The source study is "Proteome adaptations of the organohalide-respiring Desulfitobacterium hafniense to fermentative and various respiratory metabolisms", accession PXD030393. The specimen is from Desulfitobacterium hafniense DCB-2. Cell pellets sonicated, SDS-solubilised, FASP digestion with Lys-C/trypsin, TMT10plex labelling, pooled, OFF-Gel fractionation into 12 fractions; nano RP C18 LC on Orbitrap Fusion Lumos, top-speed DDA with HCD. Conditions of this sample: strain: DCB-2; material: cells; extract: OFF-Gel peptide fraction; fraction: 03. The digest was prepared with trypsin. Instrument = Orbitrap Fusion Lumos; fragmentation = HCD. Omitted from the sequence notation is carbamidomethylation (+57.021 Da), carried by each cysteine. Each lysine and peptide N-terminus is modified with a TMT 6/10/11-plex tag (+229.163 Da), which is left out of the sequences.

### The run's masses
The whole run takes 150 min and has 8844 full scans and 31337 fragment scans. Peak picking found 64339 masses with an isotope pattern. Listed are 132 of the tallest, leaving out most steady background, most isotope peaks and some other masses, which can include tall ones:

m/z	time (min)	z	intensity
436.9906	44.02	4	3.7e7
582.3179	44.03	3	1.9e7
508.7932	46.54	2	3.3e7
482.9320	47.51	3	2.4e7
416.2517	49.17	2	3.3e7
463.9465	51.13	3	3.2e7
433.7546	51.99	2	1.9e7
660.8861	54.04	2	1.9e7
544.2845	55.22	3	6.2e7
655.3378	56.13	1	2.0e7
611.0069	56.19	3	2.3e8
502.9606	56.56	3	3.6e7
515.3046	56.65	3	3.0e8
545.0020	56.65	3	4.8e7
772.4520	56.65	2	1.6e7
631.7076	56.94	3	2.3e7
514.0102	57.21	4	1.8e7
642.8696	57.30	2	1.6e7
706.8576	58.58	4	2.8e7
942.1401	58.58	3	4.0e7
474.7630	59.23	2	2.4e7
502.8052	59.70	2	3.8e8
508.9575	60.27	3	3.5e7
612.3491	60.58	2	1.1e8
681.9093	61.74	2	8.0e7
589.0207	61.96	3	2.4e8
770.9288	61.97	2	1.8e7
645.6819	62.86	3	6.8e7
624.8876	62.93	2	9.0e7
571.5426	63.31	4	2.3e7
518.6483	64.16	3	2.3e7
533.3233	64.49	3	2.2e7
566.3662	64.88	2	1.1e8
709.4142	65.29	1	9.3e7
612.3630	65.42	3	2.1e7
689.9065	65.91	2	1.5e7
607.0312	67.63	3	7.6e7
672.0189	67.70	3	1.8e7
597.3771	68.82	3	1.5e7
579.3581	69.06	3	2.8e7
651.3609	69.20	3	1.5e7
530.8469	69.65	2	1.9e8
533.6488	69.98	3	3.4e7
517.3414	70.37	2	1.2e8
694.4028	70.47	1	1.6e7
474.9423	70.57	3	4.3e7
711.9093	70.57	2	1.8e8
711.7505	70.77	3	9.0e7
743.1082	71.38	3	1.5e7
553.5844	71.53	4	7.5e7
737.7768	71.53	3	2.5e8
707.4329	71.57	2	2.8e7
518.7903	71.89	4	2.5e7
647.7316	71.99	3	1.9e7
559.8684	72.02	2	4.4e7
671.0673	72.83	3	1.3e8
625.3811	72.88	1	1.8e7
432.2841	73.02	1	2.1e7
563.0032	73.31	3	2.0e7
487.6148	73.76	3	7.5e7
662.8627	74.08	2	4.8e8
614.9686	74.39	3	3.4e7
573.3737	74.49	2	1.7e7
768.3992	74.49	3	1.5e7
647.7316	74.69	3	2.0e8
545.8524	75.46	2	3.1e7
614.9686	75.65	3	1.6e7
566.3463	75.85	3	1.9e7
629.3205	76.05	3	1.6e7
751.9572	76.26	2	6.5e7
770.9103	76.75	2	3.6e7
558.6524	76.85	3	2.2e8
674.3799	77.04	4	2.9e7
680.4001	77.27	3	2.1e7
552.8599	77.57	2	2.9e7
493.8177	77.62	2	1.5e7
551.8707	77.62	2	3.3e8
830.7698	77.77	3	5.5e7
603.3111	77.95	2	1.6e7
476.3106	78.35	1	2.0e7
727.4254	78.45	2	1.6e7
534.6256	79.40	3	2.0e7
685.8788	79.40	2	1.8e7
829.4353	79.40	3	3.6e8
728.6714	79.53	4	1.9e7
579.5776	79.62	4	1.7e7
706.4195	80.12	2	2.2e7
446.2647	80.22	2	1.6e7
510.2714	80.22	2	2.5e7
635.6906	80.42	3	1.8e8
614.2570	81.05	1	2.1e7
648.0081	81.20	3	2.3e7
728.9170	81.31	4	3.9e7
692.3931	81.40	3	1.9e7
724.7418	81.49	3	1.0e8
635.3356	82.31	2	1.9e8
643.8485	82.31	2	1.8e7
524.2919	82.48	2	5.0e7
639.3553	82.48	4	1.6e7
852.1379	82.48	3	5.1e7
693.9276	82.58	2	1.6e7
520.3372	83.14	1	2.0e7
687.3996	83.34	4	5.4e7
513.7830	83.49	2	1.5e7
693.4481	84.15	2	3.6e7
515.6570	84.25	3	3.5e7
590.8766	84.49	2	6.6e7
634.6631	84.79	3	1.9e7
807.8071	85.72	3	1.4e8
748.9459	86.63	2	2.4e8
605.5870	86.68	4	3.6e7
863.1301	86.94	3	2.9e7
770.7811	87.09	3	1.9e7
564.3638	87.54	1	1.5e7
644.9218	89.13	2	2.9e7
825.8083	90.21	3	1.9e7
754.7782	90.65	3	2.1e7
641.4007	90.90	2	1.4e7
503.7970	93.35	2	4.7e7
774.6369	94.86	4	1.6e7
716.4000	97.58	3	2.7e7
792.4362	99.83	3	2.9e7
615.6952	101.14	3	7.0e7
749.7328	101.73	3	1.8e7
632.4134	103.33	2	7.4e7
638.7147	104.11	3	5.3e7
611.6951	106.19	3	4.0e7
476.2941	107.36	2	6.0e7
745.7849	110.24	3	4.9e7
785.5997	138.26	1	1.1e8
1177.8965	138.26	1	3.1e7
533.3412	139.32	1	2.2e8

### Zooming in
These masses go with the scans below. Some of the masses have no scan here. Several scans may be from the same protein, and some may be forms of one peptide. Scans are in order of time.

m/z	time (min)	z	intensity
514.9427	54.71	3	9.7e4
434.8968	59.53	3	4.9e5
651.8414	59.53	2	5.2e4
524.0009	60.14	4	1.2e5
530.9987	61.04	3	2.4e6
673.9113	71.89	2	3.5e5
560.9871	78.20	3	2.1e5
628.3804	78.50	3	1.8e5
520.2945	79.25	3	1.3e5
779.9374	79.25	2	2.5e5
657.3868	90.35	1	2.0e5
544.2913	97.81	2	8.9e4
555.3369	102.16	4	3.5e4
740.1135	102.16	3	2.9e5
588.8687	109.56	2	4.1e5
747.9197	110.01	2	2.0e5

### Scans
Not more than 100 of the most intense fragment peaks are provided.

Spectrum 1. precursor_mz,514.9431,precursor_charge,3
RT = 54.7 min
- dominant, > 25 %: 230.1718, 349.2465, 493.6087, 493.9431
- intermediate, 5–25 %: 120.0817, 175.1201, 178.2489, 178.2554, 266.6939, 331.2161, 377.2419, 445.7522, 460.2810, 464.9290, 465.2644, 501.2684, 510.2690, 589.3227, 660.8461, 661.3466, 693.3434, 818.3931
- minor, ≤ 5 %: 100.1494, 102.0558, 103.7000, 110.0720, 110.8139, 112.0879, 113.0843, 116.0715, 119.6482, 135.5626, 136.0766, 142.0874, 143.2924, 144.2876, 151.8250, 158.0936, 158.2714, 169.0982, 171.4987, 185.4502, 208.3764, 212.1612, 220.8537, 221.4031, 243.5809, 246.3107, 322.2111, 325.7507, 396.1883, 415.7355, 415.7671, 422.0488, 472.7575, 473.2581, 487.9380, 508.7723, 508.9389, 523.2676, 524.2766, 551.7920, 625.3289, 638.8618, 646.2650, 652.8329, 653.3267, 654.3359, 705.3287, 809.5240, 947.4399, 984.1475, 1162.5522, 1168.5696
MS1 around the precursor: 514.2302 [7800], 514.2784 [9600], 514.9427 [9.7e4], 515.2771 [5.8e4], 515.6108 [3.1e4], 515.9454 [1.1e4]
Ion assignments:
y1 175.1201
y2^2+ 266.6939
y3^2+ 331.2161
y5^2+ 445.7522
y6^2+ 510.2690
b1 377.2419
b2 524.2766
b3 653.3267
y1-17 158.0936
y3-18^2+ 322.2111
y6-18^2+ 501.2684
b2-64 460.2810
b3-64 589.3227
b5-64 818.3931
b6-64 947.4399
a1 349.2465
a3 625.3289
precursor-64^3+ 493.6087
precursor-18^3+ 508.9389
imm E 102.0558
imm R-17 112.0879
imm F 120.0817
intact tag 230.1718
Shortlist:
1) FM[Oxidation]ENDEKR | fair, 65%
Source protein: Flavocytochrome c (Dhaf_3768, B8FRM4), if the peptide is right

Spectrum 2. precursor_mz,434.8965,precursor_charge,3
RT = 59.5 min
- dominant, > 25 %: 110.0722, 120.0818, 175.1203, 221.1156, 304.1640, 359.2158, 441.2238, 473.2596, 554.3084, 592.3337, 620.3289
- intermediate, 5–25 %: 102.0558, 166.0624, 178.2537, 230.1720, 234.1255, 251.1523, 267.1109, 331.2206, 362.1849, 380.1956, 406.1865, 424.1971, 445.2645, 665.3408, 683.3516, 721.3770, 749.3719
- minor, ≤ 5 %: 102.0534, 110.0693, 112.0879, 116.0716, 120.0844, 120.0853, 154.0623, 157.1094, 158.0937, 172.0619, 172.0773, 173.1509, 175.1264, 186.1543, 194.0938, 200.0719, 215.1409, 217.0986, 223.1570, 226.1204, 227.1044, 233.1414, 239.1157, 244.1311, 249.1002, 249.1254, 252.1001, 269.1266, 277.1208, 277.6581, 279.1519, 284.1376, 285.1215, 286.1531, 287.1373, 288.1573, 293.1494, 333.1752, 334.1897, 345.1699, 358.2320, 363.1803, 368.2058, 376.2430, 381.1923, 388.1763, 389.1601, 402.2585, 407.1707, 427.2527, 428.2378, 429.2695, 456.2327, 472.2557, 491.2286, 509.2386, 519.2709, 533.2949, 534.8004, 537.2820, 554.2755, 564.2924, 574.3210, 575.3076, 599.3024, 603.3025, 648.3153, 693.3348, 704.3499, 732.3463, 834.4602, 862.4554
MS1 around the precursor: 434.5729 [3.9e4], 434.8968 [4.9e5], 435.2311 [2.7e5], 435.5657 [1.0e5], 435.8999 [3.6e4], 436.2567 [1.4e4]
Ion assignments:
y1 175.1203
y2 304.1640
y3 441.2238
y3^2+ 221.1156
y4 554.3084
y4^2+ 277.6581
y5 683.3516
b1 359.2158
b2 473.2596
b3 620.3289
b4 749.3719
b5 862.4554
y1-18 157.1094
y1-17 158.0937
y2-18 286.1531
y2-17 287.1373
y3-17 424.1971
y4-17 537.2820
y5-18 665.3408
y5-18^2+ 333.1752
b2-17 456.2327
b3-17 603.3025
b4-17 732.3463
a1 331.2206
a2 445.2645
a3 592.3337
a4 721.3770
a5 834.4602
LH-28 internal 223.1570
HE-28 internal 239.1157
HE-18 internal 249.1002
FE-28 internal 249.1254
LH internal 251.1523
HE internal 267.1109
FE internal 277.1208
ELH-18 internal 362.1849
ELH internal 380.1956
ELHE internal 509.2386
imm E 102.0558
imm H 110.0722
imm R-17 112.0879
imm F 120.0818
intact tag 230.1720
Shortlist:
1) ENFELHER | firm, 99%
Source protein: Chromosome segregation ATPase-like protein (Dhaf_0670, B8FVU9)

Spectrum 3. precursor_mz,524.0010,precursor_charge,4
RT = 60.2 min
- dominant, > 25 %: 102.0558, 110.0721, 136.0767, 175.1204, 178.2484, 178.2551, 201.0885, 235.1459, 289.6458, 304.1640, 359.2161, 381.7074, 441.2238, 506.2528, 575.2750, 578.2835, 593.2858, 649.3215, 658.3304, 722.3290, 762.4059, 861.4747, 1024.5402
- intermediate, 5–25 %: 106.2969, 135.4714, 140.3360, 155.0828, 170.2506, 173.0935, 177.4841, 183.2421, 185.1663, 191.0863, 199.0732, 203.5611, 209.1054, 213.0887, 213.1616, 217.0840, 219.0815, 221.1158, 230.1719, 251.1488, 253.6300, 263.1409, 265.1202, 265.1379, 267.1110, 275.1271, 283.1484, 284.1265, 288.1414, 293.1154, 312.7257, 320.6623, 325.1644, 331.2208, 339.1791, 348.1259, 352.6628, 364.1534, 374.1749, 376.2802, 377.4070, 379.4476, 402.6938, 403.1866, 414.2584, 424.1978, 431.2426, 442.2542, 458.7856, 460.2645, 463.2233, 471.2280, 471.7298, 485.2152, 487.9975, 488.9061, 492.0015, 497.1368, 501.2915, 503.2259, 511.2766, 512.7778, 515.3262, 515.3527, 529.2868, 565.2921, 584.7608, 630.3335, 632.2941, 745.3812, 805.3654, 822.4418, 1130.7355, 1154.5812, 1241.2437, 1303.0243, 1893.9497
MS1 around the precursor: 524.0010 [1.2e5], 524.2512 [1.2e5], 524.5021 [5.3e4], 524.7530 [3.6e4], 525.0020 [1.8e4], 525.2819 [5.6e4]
Ion assignments:
y1 175.1204
y2 304.1640
y3 441.2238
y3^2+ 221.1158
y4 578.2835
y4^2+ 289.6458
y5 649.3215
y5^2+ 325.1644
y6 762.4059
y6^2+ 381.7074
y7 861.4747
y7^2+ 431.2426
y8 1024.5402
y8^2+ 512.7778
b1 359.2161
b2 506.2528
b3 593.2858
b4 722.3290
y3-17 424.1978
y5-17 632.2941
y6-17 745.3812
b2-64 442.2542
b3-64 529.2868
b3-18 575.2750
b4-64 658.3304
b5-64 805.3654
a1 331.2208
a3 565.2921
AE-28 internal 173.0935
VL-28 internal 185.1663
M[Oxidation]A-28 internal 191.0863
SE-18 internal 199.0732
AE internal 201.0885
AH internal 209.1054
VL internal 213.1616
SE internal 217.0840
M[Oxidation]A internal 219.0815
YV-28 internal 235.1459
YV internal 263.1409
EY-28 internal 265.1202
HE internal 267.1110
HH internal 275.1271
EY internal 293.1154
EM[Oxidation]A internal 348.1259
AEY internal 364.1534
AEYV internal 463.2233
imm E 102.0558
imm H 110.0721
imm Y 136.0767
intact tag 230.1719
Shortlist:
1) EM[Oxidation]SEM[Oxidation]AEYVLAHHER | firm, 99%
Source protein: Diguanylate cyclase and metal dependent phosphohydrolase (Dhaf_2264, B8FST4)

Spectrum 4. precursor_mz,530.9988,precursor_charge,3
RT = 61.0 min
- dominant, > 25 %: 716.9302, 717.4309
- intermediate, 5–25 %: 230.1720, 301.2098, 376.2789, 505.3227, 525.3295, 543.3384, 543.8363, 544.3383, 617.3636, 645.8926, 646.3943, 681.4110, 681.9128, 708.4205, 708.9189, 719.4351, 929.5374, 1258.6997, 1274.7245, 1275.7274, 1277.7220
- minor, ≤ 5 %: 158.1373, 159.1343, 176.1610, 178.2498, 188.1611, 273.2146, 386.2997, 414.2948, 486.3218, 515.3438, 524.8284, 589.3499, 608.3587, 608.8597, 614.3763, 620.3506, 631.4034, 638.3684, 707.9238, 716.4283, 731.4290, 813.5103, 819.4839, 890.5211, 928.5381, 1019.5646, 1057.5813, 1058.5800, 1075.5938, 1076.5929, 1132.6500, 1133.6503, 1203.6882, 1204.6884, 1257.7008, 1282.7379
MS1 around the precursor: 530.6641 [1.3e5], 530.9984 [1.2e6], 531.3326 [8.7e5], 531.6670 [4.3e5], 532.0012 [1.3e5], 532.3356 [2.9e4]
Ion assignments:
y1 376.2789
y2 505.3227
y3 620.3506
y5^2+ 524.8284
y6^2+ 589.3499
y7^2+ 645.8926
b1 301.2098
b2 414.2948
b3 543.3384
b4 614.3763
b5^2+ 486.3218
b6^2+ 543.8363
b7^2+ 608.3587
b3-18 525.3295
a1 273.2146
a2 386.2997
a3 515.3438
intact tag 230.1720
b6^2+ M+1 544.3383
b7^2+ M+1 608.8597
y7^2+ M+1 646.3943
Shortlist:
1) AIEAKDEK | firm, 99%
Source protein: Dihydropteroate synthase DHPS (Dhaf_0722, B8FW00)

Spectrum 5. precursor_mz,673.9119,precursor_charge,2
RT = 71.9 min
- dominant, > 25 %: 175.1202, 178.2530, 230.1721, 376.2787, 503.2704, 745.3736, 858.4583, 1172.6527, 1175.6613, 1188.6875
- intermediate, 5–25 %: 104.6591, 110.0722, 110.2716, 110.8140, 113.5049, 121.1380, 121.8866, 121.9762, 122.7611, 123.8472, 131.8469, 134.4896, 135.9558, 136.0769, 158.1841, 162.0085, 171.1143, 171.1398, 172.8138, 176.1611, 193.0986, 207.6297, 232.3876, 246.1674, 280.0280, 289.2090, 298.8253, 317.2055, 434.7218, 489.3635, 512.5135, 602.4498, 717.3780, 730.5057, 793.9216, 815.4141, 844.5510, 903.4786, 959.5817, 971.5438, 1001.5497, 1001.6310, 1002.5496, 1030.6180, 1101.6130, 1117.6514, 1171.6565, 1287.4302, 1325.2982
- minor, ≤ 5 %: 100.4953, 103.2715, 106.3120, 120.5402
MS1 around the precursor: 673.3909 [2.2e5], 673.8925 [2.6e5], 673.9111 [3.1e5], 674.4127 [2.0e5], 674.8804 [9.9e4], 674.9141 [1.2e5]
Ion assignments:
y1 376.2787
y2 489.3635
y3 602.4498
y5 730.5057
y6 844.5510
y7 959.5817
y8 1030.6180
b1 317.2055
b3 503.2704
b6 745.3736
b7 858.4583
b8 971.5438
a1 289.2090
a6 717.3780
intact tag 230.1721
Shortlist:
1) SADNGALLK | firm, 99%
Source protein: Dihydropteroate synthase DHPS (Dhaf_0722, B8FW00)

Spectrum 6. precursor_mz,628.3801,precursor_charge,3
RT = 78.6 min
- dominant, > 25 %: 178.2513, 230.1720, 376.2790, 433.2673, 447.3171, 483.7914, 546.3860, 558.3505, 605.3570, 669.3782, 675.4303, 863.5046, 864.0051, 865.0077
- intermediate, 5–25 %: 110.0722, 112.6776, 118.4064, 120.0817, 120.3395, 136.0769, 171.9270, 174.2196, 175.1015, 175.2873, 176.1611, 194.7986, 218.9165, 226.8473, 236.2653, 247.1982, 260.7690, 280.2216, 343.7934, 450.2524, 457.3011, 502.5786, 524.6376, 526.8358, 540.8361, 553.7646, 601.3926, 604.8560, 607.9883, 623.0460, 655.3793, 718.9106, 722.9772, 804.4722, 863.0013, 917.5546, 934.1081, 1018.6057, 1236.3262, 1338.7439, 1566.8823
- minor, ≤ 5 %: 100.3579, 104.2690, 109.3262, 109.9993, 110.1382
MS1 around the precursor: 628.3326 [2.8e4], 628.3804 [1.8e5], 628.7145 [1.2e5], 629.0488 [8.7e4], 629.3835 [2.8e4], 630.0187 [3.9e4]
Ion assignments:
y1 376.2790
y2 447.3171
y3 546.3860
y4 675.4303
y5 804.4722
y6 917.5546
y7 1018.6057
b3^2+ 433.2673
b4^2+ 483.7914
b6^2+ 604.8560
b7^2+ 669.3782
b8^2+ 718.9106
imm Y 136.0769
intact tag 230.1720
b6^2+ M+1 605.3570
Shortlist:
1) KYDTLEEVAK | firm, 99%
Source protein: Flavocytochrome c (Dhaf_3768, B8FRM4)

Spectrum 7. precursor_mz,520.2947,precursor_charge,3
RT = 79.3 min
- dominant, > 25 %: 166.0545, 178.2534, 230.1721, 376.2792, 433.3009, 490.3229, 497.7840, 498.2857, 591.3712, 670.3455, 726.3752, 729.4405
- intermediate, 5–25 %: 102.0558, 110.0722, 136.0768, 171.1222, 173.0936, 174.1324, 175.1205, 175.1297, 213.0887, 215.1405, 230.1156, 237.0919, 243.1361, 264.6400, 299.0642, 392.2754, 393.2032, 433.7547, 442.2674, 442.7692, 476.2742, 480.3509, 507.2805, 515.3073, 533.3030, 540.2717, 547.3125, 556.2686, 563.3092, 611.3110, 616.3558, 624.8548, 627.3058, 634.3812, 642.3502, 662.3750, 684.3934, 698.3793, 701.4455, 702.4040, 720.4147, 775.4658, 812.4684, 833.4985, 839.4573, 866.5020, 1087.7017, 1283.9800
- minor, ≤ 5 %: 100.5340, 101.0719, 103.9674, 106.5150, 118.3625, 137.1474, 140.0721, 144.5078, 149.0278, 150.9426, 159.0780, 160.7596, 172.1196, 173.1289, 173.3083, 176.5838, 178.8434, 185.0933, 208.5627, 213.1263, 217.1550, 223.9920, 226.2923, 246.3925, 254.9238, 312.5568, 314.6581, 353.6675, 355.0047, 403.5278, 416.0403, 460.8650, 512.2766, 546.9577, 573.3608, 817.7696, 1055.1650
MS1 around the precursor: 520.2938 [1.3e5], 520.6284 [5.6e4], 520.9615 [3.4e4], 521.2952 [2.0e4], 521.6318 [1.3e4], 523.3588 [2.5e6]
Ion assignments:
y1 376.2792
y2 433.3009
y2^2+ 217.1550
y3 490.3229
y4 591.3712
y5 720.4147
y6 833.4985
b1 393.2032
b2 556.2686
b3 627.3058
b4 726.3752
b5 839.4573
y4-18 573.3608
y5-18 702.4040
a4 698.3793
imm E 102.0558
imm Y 136.0768
intact tag 230.1721
Shortlist:
1) M[Dioxidation]YAVIETGGK | good, 90%
Source protein: Large ribosomal subunit protein bL21 (rplU, B8FUS3)

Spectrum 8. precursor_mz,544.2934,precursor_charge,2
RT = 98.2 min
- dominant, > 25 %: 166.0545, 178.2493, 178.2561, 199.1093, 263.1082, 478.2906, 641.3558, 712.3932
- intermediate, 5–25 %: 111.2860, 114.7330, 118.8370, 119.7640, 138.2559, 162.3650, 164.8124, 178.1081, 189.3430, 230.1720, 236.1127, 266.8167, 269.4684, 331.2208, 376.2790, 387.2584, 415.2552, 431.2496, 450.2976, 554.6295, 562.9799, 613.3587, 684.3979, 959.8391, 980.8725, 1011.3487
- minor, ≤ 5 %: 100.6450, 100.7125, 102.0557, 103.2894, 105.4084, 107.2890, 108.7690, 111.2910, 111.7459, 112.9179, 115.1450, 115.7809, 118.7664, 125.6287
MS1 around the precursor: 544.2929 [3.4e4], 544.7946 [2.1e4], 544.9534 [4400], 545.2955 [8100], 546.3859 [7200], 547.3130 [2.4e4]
Ion assignments:
y1 166.0545
y2 263.1082
b1 331.2208
b2 478.2906
b3 641.3558
b4 712.3932
y1-64 102.0557
y2-64 199.1093
a2 450.2976
a3 613.3587
a4 684.3979
intact tag 230.1720
Shortlist:
1) TFYALPM[Oxidation] | firm, 99%
Source protein: DNA polymerase I (polA, B8FU82)

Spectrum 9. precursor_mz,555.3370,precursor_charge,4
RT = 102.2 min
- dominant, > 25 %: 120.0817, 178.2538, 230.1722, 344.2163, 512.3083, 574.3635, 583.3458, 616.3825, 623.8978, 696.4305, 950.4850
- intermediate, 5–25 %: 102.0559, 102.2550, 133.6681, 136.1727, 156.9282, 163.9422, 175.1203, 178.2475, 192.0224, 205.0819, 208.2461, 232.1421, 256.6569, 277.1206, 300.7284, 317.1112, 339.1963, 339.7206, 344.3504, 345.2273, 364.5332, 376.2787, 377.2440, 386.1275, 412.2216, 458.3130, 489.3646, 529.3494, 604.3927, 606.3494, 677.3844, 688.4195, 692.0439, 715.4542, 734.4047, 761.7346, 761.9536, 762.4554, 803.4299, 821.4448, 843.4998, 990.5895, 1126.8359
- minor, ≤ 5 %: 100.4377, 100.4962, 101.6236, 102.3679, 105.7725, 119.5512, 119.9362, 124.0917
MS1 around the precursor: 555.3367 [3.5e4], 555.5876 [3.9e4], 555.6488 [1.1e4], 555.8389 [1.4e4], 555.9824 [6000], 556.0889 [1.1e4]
Ion assignments:
y1 376.2787
y2 489.3646
y3 604.3927
y6^2+ 574.3635
y7^2+ 623.8978
y8^2+ 688.4195
y9^2+ 761.9536
b1 344.2163
b3 512.3083
b4 583.3458
b5 696.4305
b6 843.4998
FE internal 277.1206
imm E 102.0559
imm F 120.0817
intact tag 230.1722
y9^2+ M+1 762.4554
Shortlist:
1) NPAALFEVGKEDLK | firm, 99%
Source protein: Smf/DprA SLOG domain-containing protein (Dhaf_0674, B8FVV3)

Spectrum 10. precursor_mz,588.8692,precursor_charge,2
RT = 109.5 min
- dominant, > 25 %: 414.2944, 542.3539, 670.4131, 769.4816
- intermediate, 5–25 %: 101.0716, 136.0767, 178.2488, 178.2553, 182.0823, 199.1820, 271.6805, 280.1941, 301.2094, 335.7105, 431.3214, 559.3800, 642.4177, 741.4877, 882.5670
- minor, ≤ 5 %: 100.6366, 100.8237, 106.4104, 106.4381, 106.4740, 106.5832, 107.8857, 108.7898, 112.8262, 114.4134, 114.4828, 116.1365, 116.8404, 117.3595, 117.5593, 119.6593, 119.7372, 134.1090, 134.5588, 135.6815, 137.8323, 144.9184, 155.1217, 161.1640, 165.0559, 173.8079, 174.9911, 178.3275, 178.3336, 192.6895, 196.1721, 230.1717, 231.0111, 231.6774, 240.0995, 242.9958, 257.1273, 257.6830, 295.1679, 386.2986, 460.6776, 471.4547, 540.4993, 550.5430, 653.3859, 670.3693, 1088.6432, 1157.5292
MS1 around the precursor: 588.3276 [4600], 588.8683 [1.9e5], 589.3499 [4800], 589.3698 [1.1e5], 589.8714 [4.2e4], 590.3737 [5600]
Ion assignments:
y1 182.0823
y2 295.1679
b1 301.2094
b2 414.2944
b3 542.3539
b4 670.4131
b5 769.4816
b6 882.5670
b4-17 653.3859
a2 386.2986
a4 642.4177
a5 741.4877
QQ internal 257.1273
imm Q 101.0716
imm Y 136.0767
intact tag 230.1717
Shortlist:
1) AIQQVLLY | firm, 99%
Source protein: Dihydropteroate synthase DHPS (Dhaf_0722, B8FW00)

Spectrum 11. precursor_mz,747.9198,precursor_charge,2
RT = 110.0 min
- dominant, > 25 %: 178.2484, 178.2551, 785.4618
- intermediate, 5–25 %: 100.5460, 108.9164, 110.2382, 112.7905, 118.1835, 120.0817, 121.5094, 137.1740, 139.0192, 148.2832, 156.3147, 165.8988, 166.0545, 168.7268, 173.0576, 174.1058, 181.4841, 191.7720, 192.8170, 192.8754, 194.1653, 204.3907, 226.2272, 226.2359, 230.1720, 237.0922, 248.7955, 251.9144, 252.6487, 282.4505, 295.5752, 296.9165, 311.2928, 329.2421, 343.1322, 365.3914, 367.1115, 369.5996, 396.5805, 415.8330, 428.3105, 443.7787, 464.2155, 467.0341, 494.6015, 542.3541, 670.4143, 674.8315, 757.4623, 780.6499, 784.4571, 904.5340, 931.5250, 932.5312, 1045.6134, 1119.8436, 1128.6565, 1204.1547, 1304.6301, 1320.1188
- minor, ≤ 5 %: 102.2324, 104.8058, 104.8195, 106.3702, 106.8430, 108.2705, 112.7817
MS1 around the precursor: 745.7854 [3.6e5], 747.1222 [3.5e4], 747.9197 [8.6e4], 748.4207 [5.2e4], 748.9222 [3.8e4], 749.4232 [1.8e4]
Ion assignments:
y1 166.0545
y2 237.0922
b1 329.2421
b2 428.3105
b3 542.3541
b4 670.4143
b5 784.4571
b6 931.5250
imm F 120.0817
intact tag 230.1720
Shortlist:
1) VVNQNFLTLAM[Oxidation] | firm, 99%
Source protein: Dihydropteroate synthase DHPS (Dhaf_0722, B8FW00)

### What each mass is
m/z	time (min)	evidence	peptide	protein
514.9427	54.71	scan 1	FM[Oxidation]ENDEKR (uncertain)	Flavocytochrome c (B8FRM4), if the peptide is right
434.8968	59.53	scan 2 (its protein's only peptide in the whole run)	ENFELHER	Chromosome segregation ATPase-like protein (B8FVU9) (rests on one peptide)
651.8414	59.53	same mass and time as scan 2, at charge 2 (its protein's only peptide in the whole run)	ENFELHER	Chromosome segregation ATPase-like protein (B8FVU9) (rests on one peptide)
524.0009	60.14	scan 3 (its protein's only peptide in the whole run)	EM[Oxidation]SEM[Oxidation]AEYVLAHHER	Diguanylate cyclase and metal dependent phosphohydrolase (B8FST4) (rests on one peptide)
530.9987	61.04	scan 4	AIEAKDEK	Dihydropteroate synthase DHPS (B8FW00)
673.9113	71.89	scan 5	SADNGALLK	Dihydropteroate synthase DHPS (B8FW00)
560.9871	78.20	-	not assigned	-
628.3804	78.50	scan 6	KYDTLEEVAK	Flavocytochrome c (B8FRM4)
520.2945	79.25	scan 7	M[Dioxidation]YAVIETGGK	rplU
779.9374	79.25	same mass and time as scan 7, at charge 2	M[Dioxidation]YAVIETGGK	rplU
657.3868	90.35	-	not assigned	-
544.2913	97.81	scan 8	TFYALPM[Oxidation]	polA
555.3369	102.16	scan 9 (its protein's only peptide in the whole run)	NPAALFEVGKEDLK	Smf/DprA SLOG domain-containing protein (B8FVV3) (rests on one peptide)
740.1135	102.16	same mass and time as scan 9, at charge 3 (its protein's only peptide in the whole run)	NPAALFEVGKEDLK	Smf/DprA SLOG domain-containing protein (B8FVV3) (rests on one peptide)
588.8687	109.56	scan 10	AIQQVLLY	Dihydropteroate synthase DHPS (B8FW00)
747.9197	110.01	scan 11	VVNQNFLTLAM[Oxidation]	Dihydropteroate synthase DHPS (B8FW00)

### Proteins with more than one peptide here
- Scans 4, 5, 10 and 11: 4 peptides of Dihydropteroate synthase DHPS (Dhaf_0722, B8FW00). These scans cover residues 18-25, 81-88, 167-175 and 208-218 of its 269 residues.